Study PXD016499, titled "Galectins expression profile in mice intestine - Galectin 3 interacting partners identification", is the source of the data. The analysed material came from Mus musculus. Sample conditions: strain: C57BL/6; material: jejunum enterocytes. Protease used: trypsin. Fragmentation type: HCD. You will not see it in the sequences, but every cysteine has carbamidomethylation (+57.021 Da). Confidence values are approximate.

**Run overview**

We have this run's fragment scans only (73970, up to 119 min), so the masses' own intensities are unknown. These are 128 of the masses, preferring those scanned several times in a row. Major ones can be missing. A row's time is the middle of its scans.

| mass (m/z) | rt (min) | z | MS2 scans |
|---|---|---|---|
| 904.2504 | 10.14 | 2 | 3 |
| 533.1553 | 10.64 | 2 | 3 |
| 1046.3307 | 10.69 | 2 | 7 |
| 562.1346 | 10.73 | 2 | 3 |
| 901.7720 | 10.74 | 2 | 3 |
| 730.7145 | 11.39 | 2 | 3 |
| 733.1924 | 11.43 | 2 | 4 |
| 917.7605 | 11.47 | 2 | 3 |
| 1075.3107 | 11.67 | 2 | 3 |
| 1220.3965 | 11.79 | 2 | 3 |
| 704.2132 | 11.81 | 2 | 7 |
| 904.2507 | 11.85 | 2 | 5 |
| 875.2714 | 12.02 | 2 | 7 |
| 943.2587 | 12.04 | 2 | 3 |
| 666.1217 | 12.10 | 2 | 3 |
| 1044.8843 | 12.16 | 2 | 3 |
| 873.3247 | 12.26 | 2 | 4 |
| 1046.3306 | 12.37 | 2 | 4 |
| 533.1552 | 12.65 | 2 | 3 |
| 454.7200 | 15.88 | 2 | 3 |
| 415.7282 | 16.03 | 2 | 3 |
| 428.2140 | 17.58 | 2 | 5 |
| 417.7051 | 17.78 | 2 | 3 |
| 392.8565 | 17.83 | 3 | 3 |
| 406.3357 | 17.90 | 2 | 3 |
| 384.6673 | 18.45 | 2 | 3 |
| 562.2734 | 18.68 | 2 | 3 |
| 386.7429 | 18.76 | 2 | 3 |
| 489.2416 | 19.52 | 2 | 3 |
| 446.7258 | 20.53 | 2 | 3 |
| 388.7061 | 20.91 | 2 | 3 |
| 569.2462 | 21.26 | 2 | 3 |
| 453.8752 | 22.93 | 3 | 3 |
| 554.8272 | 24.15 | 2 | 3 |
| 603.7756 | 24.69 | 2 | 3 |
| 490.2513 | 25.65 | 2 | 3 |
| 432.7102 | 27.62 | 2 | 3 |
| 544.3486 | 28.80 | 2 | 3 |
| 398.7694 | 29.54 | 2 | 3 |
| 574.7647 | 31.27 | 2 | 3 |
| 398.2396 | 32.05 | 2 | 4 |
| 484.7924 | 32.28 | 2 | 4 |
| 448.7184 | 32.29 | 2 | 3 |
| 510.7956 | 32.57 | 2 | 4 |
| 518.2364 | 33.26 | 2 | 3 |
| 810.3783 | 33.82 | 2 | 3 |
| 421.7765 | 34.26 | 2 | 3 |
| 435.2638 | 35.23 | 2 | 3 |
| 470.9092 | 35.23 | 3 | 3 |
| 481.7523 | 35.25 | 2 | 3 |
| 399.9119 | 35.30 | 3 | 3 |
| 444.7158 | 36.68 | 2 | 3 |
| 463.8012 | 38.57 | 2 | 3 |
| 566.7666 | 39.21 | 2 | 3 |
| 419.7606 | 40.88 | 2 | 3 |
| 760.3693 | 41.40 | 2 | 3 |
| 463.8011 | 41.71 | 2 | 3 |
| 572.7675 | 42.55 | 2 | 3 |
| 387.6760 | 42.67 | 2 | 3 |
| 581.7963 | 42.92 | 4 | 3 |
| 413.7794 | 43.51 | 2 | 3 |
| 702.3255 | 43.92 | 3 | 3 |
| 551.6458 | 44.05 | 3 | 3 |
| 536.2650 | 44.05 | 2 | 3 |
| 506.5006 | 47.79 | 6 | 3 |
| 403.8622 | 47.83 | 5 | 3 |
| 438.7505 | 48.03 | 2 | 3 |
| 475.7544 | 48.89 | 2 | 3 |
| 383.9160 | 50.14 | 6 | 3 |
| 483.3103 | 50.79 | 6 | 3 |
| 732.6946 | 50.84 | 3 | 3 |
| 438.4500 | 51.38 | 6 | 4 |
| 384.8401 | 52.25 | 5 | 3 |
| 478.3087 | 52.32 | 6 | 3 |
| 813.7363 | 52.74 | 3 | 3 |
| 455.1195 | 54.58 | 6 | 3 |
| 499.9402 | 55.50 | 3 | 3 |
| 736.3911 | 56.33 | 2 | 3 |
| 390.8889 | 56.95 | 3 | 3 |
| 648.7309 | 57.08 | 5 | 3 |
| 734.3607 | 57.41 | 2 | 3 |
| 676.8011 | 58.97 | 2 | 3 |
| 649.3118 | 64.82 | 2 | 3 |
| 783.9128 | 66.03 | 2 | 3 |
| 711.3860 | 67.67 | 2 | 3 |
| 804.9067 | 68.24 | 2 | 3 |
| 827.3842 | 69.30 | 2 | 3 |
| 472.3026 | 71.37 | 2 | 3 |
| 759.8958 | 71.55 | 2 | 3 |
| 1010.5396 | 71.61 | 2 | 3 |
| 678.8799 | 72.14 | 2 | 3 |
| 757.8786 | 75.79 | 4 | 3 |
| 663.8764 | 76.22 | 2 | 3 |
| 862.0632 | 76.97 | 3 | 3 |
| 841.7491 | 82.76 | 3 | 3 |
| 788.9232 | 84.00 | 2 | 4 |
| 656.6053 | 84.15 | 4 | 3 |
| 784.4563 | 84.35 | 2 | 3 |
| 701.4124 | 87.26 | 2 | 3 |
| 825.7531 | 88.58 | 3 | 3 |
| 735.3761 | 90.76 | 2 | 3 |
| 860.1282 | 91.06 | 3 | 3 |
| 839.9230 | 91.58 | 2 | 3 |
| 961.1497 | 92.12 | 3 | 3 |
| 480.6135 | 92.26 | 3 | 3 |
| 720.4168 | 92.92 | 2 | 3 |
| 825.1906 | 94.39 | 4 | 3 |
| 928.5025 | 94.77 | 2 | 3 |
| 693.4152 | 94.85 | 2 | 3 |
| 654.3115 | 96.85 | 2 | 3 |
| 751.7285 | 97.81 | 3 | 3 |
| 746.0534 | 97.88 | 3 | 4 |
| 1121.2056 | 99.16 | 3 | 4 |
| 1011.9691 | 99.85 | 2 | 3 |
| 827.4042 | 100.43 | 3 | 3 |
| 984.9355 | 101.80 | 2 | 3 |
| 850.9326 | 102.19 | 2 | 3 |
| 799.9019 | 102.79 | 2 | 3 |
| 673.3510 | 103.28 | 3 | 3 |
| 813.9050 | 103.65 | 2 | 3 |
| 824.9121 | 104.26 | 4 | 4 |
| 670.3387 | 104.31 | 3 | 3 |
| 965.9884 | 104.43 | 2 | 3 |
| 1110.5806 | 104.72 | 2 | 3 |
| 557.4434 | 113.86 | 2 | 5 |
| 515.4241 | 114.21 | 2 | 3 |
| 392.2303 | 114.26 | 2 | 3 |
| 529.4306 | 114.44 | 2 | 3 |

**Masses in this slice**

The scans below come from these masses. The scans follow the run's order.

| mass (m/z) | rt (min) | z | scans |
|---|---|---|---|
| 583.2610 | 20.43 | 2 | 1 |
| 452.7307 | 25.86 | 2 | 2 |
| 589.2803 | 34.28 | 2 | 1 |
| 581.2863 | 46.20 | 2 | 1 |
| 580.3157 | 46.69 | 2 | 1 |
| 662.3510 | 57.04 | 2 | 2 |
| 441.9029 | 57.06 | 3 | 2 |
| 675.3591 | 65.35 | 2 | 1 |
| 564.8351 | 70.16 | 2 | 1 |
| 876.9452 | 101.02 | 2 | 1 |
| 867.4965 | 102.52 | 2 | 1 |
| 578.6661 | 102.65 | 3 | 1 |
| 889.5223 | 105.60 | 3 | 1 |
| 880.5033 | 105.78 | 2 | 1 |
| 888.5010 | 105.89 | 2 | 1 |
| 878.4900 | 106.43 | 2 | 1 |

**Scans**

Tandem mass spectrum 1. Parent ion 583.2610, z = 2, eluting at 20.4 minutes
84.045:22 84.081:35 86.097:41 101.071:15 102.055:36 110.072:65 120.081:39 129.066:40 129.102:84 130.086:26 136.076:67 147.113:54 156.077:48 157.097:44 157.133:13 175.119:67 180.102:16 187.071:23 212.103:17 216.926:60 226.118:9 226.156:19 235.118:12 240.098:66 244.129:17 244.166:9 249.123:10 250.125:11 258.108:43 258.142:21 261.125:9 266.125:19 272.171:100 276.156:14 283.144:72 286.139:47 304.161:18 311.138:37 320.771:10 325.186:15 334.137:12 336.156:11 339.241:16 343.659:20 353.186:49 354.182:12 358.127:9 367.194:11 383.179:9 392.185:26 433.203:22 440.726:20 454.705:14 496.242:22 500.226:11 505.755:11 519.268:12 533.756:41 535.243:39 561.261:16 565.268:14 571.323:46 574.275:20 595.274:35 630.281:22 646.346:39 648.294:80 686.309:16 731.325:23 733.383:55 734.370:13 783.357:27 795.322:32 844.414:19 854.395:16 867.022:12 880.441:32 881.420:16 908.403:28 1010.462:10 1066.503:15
Best match: EQLM(ox)SQEER [secure, 99%]
Interpreted peaks: 84.045 imm(E-H2O), 86.097 imm(L/I), 101.071 imm(Q), 102.055 a1, 175.119 y1, 240.098 b2-H2O, 258.108 b2, 304.161 y2, 353.186 b3-H2O, 433.203 y3, 454.705 y7^2+, 561.261 y4, 630.281 y5-H2O, 648.294 y5, 731.325 y6-CH4SO, 795.322 y6, 844.414 y7-CH4SO, 908.403 y7

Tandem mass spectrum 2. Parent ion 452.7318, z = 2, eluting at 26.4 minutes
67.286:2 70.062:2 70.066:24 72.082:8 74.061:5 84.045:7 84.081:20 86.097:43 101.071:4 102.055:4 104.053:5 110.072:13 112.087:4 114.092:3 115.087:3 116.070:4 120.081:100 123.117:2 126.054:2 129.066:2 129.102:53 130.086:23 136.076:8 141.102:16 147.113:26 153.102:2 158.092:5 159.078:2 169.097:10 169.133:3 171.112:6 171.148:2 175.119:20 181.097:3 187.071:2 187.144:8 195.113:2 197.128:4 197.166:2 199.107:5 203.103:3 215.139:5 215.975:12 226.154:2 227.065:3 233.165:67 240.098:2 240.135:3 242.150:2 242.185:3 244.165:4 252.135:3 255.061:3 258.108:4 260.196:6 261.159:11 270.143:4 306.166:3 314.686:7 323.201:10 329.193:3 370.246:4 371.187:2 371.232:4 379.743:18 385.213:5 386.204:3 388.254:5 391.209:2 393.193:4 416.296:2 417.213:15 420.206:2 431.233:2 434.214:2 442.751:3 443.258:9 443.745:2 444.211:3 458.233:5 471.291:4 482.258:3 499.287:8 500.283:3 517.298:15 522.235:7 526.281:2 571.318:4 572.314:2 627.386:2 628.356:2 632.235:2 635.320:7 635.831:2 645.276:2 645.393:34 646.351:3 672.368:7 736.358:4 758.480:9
Best match: APTLEAM(ox)R [secure, 99%]
Interpreted peaks: 70.066 imm(P), 74.061 imm(T), 84.045 imm(E-H2O), 86.097 imm(L/I), 102.055 imm(E), 104.053 imm(M), 112.087 imm(R-NH3), 141.102 a2, 158.092 y1-NH3, 169.097 b2, 175.119 y1, 242.150 a3, 252.135 b3-H2O, 270.143 b3, 329.193 y3-CH4SO, 385.213 y7-CH4SO^2+, 393.193 y3, 417.213 y7^2+, 458.233 y4-CH4SO, 522.235 y4, 571.318 y5-CH4SO, 635.320 y5, 672.368 y6-CH4SO

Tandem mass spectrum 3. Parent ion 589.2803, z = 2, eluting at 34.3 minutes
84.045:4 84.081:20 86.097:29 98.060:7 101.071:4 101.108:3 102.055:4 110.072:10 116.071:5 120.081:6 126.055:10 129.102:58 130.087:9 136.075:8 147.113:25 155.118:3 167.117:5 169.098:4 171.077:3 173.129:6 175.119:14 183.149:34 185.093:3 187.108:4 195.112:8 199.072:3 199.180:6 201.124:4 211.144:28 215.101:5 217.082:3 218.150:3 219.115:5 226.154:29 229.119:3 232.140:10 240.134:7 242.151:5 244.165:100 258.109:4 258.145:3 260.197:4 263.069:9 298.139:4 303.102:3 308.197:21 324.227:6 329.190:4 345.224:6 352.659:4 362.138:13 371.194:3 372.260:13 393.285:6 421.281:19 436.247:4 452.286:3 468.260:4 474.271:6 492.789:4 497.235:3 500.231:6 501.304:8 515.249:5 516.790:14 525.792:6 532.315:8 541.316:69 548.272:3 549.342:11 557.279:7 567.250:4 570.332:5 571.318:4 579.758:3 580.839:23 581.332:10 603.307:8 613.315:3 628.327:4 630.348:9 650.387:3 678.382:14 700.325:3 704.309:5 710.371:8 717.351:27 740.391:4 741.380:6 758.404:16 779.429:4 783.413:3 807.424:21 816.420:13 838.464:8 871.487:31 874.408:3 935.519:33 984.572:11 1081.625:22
Best match: VDM(ox)VNEEIGR [probable, 90%]
Interpreted peaks: 84.045 imm(E-H2O), 86.097 imm(L/I), 102.055 imm(E), 175.119 y1, 187.108 a2, 215.101 b2, 232.140 y2, 298.139 b3-CH4SO, 345.224 y3, 362.138 b3, 474.271 y4, 557.279 p-CH4SO^2+, 603.307 y5, 700.325 y6-NH3, 717.351 y6, 816.420 y7

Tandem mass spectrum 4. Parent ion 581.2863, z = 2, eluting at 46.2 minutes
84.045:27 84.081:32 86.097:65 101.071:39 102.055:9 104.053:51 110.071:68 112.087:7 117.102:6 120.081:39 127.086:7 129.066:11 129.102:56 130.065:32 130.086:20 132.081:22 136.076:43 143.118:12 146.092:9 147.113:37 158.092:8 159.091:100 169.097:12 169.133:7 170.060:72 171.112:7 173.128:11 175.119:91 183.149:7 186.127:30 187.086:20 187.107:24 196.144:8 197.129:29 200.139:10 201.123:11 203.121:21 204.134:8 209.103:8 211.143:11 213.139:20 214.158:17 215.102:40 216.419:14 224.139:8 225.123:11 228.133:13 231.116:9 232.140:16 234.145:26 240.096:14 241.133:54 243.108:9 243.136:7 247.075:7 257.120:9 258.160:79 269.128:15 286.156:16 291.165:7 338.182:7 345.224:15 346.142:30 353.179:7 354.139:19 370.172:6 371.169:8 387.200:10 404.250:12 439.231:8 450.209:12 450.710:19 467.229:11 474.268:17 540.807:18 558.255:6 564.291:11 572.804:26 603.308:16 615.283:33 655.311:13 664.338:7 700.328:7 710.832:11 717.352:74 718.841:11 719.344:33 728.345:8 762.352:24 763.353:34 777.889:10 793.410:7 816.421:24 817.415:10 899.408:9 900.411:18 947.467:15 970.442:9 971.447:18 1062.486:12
Relative to scan 3, this peptide measures about 15.99 Da lighter. The peaks in common include scan 3's b2, y1, y2, y3, y4, y5, y6 and y7. Shifted by that mass: that scan's b3 to 346.142.
Best match: VDMVNEEIGR [probable, 90%]
Interpreted peaks: 84.045 imm(E-H2O), 86.097 imm(L/I), 102.055 imm(E), 104.053 imm(M), 112.087 imm(R-NH3), 158.092 y1-NH3, 175.119 y1, 187.107 a2, 215.102 b2, 232.140 y2, 345.224 y3, 346.142 b3, 474.268 y4, 603.308 y5, 700.328 y6-NH3, 717.352 y6, 816.421 y7, 947.467 y8, 1062.486 y9

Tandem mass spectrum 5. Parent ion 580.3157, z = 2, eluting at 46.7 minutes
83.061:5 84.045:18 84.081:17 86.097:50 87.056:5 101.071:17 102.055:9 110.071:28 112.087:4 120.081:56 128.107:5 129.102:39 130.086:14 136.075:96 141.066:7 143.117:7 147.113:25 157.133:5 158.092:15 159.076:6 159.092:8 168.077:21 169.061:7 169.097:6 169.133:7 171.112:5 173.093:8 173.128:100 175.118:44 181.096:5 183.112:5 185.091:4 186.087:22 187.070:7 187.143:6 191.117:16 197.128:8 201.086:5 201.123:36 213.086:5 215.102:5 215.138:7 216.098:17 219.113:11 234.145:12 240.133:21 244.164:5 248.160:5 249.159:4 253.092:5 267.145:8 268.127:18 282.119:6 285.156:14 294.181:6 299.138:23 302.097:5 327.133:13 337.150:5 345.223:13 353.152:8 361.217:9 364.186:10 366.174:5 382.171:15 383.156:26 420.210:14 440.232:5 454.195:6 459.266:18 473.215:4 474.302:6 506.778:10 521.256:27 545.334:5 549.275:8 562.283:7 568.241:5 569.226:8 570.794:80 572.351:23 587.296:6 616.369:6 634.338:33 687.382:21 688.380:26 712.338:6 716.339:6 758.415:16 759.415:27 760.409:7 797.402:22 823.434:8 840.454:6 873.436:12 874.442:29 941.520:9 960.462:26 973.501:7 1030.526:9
Best match: FATH(ox)AAALSVR [favoured, 75%]
Interpreted peaks: 86.097 imm(L/I), 110.071 imm(H), 112.087 imm(R-NH3), 120.081 imm(F), 158.092 y1-NH3, 175.118 y1, 191.117 a2, 219.113 b2, 299.138 b6-H2O^2+, 361.217 y3, 473.215 b4, 474.302 y4, 506.778 y10^2+, 545.334 y5, 616.369 y6, 823.434 y8-NH3, 840.454 y8, 941.520 y9

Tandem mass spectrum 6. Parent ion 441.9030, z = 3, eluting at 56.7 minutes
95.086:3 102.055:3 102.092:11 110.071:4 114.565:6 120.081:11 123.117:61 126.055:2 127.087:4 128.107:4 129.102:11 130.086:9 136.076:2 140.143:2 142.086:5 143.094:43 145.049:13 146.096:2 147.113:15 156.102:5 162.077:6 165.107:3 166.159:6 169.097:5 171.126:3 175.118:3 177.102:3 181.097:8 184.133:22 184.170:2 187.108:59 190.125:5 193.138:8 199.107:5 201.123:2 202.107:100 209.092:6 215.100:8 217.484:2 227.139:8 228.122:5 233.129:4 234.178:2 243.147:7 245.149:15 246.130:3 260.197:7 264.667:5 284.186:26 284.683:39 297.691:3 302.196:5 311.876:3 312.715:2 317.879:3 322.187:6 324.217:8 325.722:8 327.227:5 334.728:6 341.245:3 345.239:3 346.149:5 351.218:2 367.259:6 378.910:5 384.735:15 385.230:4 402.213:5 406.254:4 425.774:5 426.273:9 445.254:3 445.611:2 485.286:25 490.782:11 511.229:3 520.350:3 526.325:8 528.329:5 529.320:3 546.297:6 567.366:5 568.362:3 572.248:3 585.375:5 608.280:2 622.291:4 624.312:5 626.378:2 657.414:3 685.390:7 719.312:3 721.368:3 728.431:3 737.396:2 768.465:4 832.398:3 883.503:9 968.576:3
Best match: DVEPPEHFILK [secure, 99%]
Interpreted peaks: 102.055 imm(E), 110.071 imm(H), 120.081 imm(F), 129.102 y1-H2O, 130.086 y1-NH3, 147.113 y1, 187.108 a2, 215.100 b2, 260.197 y2, 490.782 y8^2+, 520.350 y4, 546.297 y9-H2O^2+, 657.414 y5, 883.503 y7

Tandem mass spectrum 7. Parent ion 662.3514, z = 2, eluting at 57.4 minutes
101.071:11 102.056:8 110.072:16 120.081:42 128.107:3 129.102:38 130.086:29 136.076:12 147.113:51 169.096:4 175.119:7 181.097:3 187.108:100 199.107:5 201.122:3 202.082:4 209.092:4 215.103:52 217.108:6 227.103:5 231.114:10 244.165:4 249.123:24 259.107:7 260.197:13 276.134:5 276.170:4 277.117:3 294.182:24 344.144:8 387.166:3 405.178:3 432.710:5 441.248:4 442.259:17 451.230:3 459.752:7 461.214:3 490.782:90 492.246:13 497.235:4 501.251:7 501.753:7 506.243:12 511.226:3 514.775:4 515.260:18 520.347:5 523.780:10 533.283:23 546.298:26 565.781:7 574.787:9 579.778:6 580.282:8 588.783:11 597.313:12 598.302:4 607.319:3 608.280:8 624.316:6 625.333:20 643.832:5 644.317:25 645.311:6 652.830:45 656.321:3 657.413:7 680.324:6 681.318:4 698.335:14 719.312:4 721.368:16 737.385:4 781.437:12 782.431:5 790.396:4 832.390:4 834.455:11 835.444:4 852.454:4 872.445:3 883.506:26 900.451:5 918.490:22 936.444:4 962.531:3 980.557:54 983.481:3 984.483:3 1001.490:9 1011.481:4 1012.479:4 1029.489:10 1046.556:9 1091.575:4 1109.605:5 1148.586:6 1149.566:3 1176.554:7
The same neutral mass as scan 6, in a different charge state. Shared peaks include scan 6's b2, y1, y2, y4, y5, y7 and y8^2+.
Best match: DVEPPEHFILK [secure, 99%]
Interpreted peaks: 102.056 imm(E), 110.072 imm(H), 120.081 imm(F), 129.102 y1-H2O, 130.086 y1-NH3, 147.113 y1, 187.108 a2, 199.107 int(EP-CO), 209.092 int(EP-H2O), 215.103 b2, 227.103 int(EP), 260.197 y2, 344.144 b3, 442.259 y7^2+, 461.214 int(PPEH), 490.782 y8^2+, 511.226 int(PEHF), 520.347 y4, 546.298 y9-H2O^2+, 608.280 int(PPEHF), 624.316 int(PEHFI), 657.413 y5, 721.368 int(PPEHFI), 883.506 y7, 962.531 y8-H2O, 980.557 y8, 1091.575 y9-H2O, 1109.605 y9

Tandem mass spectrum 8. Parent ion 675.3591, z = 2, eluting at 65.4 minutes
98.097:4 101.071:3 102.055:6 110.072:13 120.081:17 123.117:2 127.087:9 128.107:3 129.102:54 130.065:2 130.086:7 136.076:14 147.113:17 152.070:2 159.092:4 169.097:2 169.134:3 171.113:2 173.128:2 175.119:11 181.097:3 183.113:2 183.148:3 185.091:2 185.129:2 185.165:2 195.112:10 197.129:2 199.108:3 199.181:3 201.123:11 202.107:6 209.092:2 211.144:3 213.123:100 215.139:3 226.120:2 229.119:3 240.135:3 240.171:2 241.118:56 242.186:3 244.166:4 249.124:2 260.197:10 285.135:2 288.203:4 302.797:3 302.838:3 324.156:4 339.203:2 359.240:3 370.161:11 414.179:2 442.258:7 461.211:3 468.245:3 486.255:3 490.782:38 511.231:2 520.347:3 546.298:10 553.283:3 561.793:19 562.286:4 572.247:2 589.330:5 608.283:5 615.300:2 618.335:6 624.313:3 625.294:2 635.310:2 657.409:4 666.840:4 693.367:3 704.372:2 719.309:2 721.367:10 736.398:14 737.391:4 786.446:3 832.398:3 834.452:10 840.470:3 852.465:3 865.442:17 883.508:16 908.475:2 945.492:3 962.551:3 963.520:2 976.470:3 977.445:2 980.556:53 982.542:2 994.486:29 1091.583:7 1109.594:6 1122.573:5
Compared with scan 7, the neutral mass is about 26.02 Da heavier. The peaks in common include scan 7's y2, y4, y5, y7, y7^2+, y8, y8^2+ and y9. Shifted by that mass: scan 7's b2 to 241.118, b3 to 370.161.
Best match: (+26)-DVEPPEHFILK [favoured, 75%]
Interpreted peaks: 102.055 imm(E), 110.072 imm(H), 120.081 imm(F), 129.102 y1-H2O, 130.086 y1-NH3, 147.113 y1, 195.112 int(PP), 201.123 int(VE-CO), 213.123 a2, 229.119 int(VE), 241.118 b2, 242.186 y2-H2O, 260.197 y2, 285.135 int(HF), 324.156 int(EPP), 370.161 b3, 414.179 int(EHF), 442.258 y7^2+, 461.211 int(PPEH), 490.782 y8^2+, 511.231 int(PEHF), 520.347 y4, 546.298 y9-H2O^2+, 608.283 int(PPEHF), 624.313 int(PEHFI), 657.409 y5, 666.840 p-NH3^2+, 721.367 int(PPEHFI), 786.446 y6, 883.508 y7, 962.551 y8-H2O, 963.520 y8-NH3, 977.445 b8, 980.556 y8, 1091.583 y9-H2O, 1109.594 y9

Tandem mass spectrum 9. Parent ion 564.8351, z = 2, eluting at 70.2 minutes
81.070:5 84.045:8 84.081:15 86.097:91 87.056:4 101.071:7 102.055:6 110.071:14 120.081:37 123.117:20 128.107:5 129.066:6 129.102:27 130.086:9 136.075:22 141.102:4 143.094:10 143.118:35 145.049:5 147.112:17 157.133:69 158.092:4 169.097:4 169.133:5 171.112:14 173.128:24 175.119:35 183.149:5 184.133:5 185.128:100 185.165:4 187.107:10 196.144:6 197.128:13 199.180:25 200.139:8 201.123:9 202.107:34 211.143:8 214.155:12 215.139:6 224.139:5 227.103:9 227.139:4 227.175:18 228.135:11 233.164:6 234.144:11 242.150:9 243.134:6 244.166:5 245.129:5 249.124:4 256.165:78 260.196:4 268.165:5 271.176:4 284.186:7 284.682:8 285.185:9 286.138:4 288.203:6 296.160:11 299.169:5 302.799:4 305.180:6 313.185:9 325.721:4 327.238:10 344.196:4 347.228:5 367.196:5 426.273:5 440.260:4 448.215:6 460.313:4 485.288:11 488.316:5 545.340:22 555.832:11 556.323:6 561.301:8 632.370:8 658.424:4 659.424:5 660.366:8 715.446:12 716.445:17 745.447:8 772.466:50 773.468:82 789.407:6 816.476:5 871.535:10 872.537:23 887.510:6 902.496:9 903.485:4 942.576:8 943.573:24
Best match: QLAALGDILSK [secure, 99%]
Interpreted peaks: 84.045 imm(Q-NH3), 84.081 imm(K-NH3), 86.097 imm(L/I), 101.071 a1, 129.102 y1-H2O, 130.086 y1-NH3, 147.112 y1, 214.155 a2, 224.139 b2-H2O, 234.144 y2, 242.150 b2, 296.160 b3-NH3, 313.185 b3, 347.228 y3, 367.196 b4-NH3, 460.313 y4, 555.832 p-H2O^2+, 556.323 p-NH3^2+, 632.370 y6, 745.447 y7, 816.476 y8, 887.510 y9
Probable co-eluting peptide: ALAVGGLGSIIR/2 at m/z 563.85, with 175.119 y1, 185.128 b2, 256.165 b3, 288.203 y2, 488.316 y4, 545.340 y5, 658.424 y6, 715.446 y7, 772.466 y8, 871.535 y9, 942.576 y10

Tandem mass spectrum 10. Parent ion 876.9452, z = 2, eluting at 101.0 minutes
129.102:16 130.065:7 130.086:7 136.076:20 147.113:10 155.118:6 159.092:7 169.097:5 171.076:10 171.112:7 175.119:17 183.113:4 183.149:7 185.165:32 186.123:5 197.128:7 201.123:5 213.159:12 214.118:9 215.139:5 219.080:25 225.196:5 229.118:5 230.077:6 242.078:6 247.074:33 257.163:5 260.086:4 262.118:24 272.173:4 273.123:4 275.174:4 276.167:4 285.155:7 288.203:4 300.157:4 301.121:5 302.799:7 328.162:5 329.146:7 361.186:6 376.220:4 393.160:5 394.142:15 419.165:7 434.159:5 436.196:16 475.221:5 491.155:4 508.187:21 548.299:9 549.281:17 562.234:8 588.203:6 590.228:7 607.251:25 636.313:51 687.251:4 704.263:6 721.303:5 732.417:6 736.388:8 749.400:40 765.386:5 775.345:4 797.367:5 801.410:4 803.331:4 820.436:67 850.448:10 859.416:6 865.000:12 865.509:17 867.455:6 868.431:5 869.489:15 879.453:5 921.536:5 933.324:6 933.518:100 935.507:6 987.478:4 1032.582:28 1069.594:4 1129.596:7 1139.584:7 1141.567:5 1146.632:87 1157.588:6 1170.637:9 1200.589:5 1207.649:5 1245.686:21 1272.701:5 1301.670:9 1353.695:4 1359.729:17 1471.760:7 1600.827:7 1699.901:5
Best match: DMFNVNVLALSICTR [secure, 99%]
Interpreted peaks: 175.119 y1, 183.113 int(LS-H2O), 185.165 int(VL-CO), 186.123 int(NV-CO), 201.123 int(LS), 213.159 int(VL), 214.118 int(NV), 219.080 a2, 247.074 b2, 262.118 int(FN), 276.167 y2, 328.162 int(NVN), 361.186 int(FNV), 393.160 int(MFN), 394.142 b3, 419.165 y3-NH3, 436.196 y3, 491.155 b4-NH3, 508.187 b4, 549.281 y4, 590.228 b5-NH3, 607.251 b5, 636.313 y5, 704.263 b6-NH3, 721.303 b6, 749.400 y6, 803.331 b7-NH3, 820.436 y7, 868.431 p-NH3^2+, 933.518 y8, 1032.582 y9, 1129.596 y10-NH3, 1146.632 y10, 1245.686 y11, 1359.729 y12

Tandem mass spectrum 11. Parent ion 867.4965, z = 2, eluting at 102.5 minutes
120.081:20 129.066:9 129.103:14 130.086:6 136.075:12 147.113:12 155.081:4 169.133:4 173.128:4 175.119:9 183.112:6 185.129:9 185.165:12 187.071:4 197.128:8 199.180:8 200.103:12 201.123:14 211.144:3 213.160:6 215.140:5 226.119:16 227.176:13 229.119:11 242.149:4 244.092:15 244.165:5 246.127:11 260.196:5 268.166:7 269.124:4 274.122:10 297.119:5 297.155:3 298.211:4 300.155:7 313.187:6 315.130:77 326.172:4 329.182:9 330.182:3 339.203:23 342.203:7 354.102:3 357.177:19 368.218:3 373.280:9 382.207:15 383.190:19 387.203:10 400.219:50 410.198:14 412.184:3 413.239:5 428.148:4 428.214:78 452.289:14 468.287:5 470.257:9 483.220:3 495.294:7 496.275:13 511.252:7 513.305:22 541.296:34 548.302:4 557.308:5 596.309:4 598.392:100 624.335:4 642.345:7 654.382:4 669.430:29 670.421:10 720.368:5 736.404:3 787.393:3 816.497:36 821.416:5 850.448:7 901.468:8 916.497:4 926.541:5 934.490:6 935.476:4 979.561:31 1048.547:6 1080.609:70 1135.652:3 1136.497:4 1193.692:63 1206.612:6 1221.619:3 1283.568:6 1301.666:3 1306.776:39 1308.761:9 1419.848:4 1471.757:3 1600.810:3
Best match: AGADIIITYFAPQLLK [secure, 99%]
Interpreted peaks: 120.081 imm(F), 129.066 b2, 129.103 y1-H2O, 130.086 y1-NH3, 136.075 imm(Y), 147.113 y1, 187.071 int(AD), 197.128 int(IT-H2O), 199.180 int(II-CO), 200.103 b3, 201.123 int(DI-CO), 215.140 int(IT), 226.119 int(PQ), 227.176 int(II), 229.119 int(DI), 242.149 int(QL), 244.092 int(GAD), 260.196 y2, 297.119 b4-H2O, 297.155 int(APQ), 300.155 int(ADI), 315.130 b4, 339.203 int(PQL), 342.203 int(DII), 357.177 int(GADI), 373.280 y3, 400.219 a5, 412.184 int(TYF), 413.239 int(ADII), 428.214 b5, 452.289 int(PQLL), 483.220 int(TYFA), 513.305 a6, 541.296 b6, 598.392 y5, 654.382 b7, 669.430 y6, 816.497 y7, 979.561 y8, 1080.609 y9, 1193.692 y10, 1306.776 y11, 1419.848 y12

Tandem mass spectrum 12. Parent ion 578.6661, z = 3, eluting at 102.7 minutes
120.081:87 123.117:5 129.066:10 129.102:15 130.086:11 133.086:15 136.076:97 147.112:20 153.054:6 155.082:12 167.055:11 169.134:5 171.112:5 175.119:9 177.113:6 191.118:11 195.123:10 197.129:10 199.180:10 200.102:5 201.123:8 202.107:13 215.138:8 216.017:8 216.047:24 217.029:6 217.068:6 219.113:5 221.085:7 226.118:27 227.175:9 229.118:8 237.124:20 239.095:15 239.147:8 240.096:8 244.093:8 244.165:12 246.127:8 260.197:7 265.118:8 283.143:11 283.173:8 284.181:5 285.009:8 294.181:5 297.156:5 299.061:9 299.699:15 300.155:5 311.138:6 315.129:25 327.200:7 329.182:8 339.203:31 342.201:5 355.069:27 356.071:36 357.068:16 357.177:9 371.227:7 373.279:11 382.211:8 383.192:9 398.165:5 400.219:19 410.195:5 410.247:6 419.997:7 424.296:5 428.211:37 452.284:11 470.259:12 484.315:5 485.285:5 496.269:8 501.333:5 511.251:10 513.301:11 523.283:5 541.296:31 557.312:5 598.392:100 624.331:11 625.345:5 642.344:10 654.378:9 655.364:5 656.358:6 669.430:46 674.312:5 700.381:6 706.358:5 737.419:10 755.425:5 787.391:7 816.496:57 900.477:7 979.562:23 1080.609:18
The same neutral mass as scan 11, in a different charge state and at about the same time. The peaks in common include scan 11's y1, y2, y3, y5, y6, y7, y8 and y9.
Best match: AGADIIITYFAPQLLK [secure, 99%]
Interpreted peaks: 120.081 imm(F), 129.066 b2, 129.102 y1-H2O, 130.086 y1-NH3, 136.076 imm(Y), 147.112 y1, 191.118 int(FA-CO), 197.129 int(IT-H2O), 199.180 int(II-CO), 200.102 b3, 201.123 int(DI-CO), 215.138 int(IT), 219.113 int(FA), 226.118 int(PQ), 227.175 int(II), 229.118 int(DI), 237.124 int(TY-CO), 244.093 int(GAD), 260.197 y2, 265.118 int(TY), 283.143 int(YF-CO), 297.156 int(APQ), 299.699 y5^2+, 300.155 int(ADI), 311.138 int(YF), 315.129 b4, 339.203 int(PQL), 342.201 int(DII), 357.177 int(GADI), 373.279 y3, 400.219 a5, 428.211 b5, 452.284 int(PQLL), 484.315 y4-NH3, 501.333 y4, 513.301 a6, 523.283 b6-H2O, 541.296 b6, 598.392 y5, 654.378 b7, 669.430 y6, 737.419 b8-H2O, 755.425 b8, 816.496 y7, 900.477 b9-H2O, 979.562 y8, 1080.609 y9

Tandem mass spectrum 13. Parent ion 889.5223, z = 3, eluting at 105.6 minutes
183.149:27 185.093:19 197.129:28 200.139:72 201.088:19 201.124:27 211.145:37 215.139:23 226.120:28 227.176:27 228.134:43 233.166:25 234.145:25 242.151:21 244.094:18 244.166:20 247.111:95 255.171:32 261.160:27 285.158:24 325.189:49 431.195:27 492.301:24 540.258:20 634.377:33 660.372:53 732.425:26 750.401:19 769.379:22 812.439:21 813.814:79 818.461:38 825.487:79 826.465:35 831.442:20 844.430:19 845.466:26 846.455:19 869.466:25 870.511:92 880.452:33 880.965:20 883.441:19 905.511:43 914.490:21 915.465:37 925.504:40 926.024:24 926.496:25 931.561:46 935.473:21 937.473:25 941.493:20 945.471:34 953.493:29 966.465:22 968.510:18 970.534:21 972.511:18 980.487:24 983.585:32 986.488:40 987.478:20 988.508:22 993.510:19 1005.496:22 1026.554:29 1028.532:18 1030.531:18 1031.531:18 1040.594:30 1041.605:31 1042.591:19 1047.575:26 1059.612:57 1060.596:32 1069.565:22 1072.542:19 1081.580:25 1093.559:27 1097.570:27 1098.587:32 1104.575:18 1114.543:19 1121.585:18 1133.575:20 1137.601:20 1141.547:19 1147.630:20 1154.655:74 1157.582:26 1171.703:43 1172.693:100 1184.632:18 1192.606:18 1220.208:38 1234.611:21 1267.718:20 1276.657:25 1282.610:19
Best match: NLPPGPTPLPIIGNILQLDLKDISK [probable, 90%]
Interpreted peaks: 200.139 a2, 228.134 b2, 234.145 y2, 285.158 int(IGN), 325.189 b3, 634.377 y11-H2O^2+, 813.814 y23^3+, 818.461 y7, 931.561 y8, 1041.605 y9-H2O, 1042.591 y9-NH3, 1059.612 y9, 1154.655 y10-H2O, 1171.703 y22^2+, 1172.693 y10, 1220.208 y23^2+, 1267.718 b13

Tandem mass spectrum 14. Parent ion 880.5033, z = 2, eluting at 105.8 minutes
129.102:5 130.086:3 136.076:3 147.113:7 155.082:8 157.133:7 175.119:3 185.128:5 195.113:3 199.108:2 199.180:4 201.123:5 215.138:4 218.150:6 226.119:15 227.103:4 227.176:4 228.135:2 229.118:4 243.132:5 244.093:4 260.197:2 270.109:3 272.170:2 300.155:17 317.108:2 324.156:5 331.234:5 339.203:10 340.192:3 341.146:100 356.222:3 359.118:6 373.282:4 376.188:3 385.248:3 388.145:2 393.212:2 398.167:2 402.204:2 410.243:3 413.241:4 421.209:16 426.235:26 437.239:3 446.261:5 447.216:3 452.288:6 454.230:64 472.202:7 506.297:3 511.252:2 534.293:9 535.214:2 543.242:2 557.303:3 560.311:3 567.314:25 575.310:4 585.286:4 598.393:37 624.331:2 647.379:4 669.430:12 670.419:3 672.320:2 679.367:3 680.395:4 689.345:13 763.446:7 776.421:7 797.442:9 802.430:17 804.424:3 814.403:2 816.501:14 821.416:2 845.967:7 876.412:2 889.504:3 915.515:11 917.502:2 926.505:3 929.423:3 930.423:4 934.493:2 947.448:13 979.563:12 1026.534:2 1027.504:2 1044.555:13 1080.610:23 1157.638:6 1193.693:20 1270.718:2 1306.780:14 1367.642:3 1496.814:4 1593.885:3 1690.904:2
Compared with scan 11, this peptide measures about 26.01 Da heavier. The peaks in common include scan 11's y3, y5, y6, y7, y8, y9, y10 and y11. Moved by the same mass: scan 11's b2 to 155.082, b3 to 226.119, b4 to 341.146, b5 to 454.230, b6 to 567.314.
Best match: (+26)-AGADIIITYFAPQLLK [probable, 90%]
Interpreted peaks: 129.102 y1-H2O, 130.086 y1-NH3, 136.076 imm(Y), 147.113 y1, 155.082 b2, 199.180 int(II-CO), 201.123 int(DI-CO), 215.138 int(IT), 226.119 b3, 227.176 int(II), 229.118 int(DI), 244.093 int(GAD), 260.197 y2, 300.155 int(ADI), 339.203 int(PQL), 341.146 b4, 373.282 y3, 410.243 int(APQL), 413.241 int(ADII), 426.235 a5, 452.288 int(PQLL), 454.230 b5, 567.314 b6, 598.393 y5, 669.430 y6, 680.395 b7, 816.501 y7, 926.505 b9-H2O, 979.563 y8, 1080.610 y9, 1193.693 y10, 1306.780 y11

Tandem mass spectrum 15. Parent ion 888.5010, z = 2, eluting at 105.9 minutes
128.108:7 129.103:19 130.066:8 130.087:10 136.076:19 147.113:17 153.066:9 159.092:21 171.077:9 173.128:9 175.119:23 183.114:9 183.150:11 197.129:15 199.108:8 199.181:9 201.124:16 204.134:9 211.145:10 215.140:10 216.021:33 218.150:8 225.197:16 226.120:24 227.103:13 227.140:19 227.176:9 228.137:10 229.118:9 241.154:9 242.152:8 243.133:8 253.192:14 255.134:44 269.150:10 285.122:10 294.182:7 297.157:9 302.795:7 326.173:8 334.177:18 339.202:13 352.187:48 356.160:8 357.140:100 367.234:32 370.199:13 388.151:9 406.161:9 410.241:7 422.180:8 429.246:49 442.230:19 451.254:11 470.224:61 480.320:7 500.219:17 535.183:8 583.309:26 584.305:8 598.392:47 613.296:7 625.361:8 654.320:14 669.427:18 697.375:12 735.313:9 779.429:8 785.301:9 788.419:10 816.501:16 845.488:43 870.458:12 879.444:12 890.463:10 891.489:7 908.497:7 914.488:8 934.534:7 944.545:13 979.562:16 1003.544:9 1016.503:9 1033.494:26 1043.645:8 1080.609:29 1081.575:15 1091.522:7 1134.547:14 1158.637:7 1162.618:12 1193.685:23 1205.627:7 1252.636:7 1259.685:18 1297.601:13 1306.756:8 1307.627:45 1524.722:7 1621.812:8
Compared with scan 11, the neutral mass is about 42.01 Da heavier. Recurring here: scan 11's y1, y5, y6, y7, y8, y9 and y10. Shifted by that mass: that scan's b2 to 171.077, b4 to 357.140, b5 to 470.224, b6 to 583.309.
Best match: (ac)-AGADIIITYFAPQLLK [probable, 85%]
Interpreted peaks: 129.103 y1-H2O, 130.087 y1-NH3, 136.076 imm(Y), 147.113 y1, 153.066 b2-H2O, 171.077 b2, 297.157 int(APQ), 339.202 int(PQL), 357.140 b4, 410.241 int(APQL), 442.230 a5, 470.224 b5, 583.309 b6, 598.392 y5, 669.427 y6, 779.429 b8-H2O, 816.501 y7, 979.562 y8, 1080.609 y9, 1193.685 y10

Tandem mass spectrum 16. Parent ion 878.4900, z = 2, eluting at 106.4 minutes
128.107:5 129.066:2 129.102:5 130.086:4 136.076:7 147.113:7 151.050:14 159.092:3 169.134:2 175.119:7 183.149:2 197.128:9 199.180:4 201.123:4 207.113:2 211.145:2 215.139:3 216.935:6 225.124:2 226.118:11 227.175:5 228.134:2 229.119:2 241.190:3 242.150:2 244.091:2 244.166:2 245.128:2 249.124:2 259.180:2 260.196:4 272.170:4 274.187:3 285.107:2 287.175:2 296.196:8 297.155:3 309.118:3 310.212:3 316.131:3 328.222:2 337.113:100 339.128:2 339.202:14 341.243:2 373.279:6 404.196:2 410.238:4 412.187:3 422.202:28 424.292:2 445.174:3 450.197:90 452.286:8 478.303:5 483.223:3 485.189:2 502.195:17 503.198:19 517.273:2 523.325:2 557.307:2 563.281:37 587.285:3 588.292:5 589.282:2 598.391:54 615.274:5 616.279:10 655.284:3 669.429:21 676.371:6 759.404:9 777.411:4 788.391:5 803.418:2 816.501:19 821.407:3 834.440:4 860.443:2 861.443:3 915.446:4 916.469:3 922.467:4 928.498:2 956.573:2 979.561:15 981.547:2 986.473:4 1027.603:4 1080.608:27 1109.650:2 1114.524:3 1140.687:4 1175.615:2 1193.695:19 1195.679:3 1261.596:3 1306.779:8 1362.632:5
Against scan 11, the neutral mass is about 21.99 Da heavier. Recurring here: scan 11's y3, y5, y6, y7, y8, y9, y10 and y11. Shifted by that mass: scan 11's b4 to 337.113, b5 to 450.197, b6 to 563.281, b7 to 676.371.
Best match: AGADIIITYFAPQLLK with a sodium ion in place of a proton (+21.982 Da); the site is not settled [probable, 90%]
Interpreted peaks: 129.066 b2, 129.102 y1-H2O, 130.086 y1-NH3, 136.076 imm(Y), 147.113 y1, 197.128 int(IT-H2O), 199.180 int(II-CO), 215.139 int(IT), 226.118 int(PQ), 227.175 int(II), 242.150 int(QL), 260.196 y2, 297.155 int(APQ), 309.118 a4, 310.212 int(IIT-H2O), 328.222 int(IIT), 337.113 b4, 339.202 int(PQL), 373.279 y3, 410.238 int(APQL), 412.187 int(TYF), 422.202 a5, 450.197 b5, 452.286 int(PQLL), 483.223 int(TYFA), 563.281 b6, 598.391 y5, 669.429 y6, 676.371 b7, 759.404 b8-H2O, 777.411 b8, 816.501 y7, 922.467 b9-H2O, 979.561 y8, 1080.608 y9, 1193.695 y10, 1306.779 y11

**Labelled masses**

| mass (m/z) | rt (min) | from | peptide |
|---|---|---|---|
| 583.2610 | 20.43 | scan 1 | EQLM(ox)SQEER |
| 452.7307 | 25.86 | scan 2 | APTLEAM(ox)R |
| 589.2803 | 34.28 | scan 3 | VDM(ox)VNEEIGR |
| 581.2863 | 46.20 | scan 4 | VDMVNEEIGR |
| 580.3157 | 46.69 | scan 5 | FATH(ox)AAALSVR (uncertain) |
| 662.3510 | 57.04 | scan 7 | DVEPPEHFILK |
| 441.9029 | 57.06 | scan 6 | DVEPPEHFILK |
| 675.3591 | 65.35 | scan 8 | (+26)-DVEPPEHFILK (uncertain) |
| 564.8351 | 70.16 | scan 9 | QLAALGDILSK |
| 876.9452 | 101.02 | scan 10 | DMFNVNVLALSICTR |
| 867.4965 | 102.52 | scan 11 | AGADIIITYFAPQLLK |
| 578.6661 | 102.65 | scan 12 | AGADIIITYFAPQLLK |
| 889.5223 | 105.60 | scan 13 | NLPPGPTPLPIIGNILQLDLKDISK |
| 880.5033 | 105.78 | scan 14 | (+26)-AGADIIITYFAPQLLK |
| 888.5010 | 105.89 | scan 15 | (ac)-AGADIIITYFAPQLLK |
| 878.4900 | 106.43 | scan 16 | AGADIIITYFAPQLLK with a sodium ion in place of a proton (+21.982 Da); the site is not settled |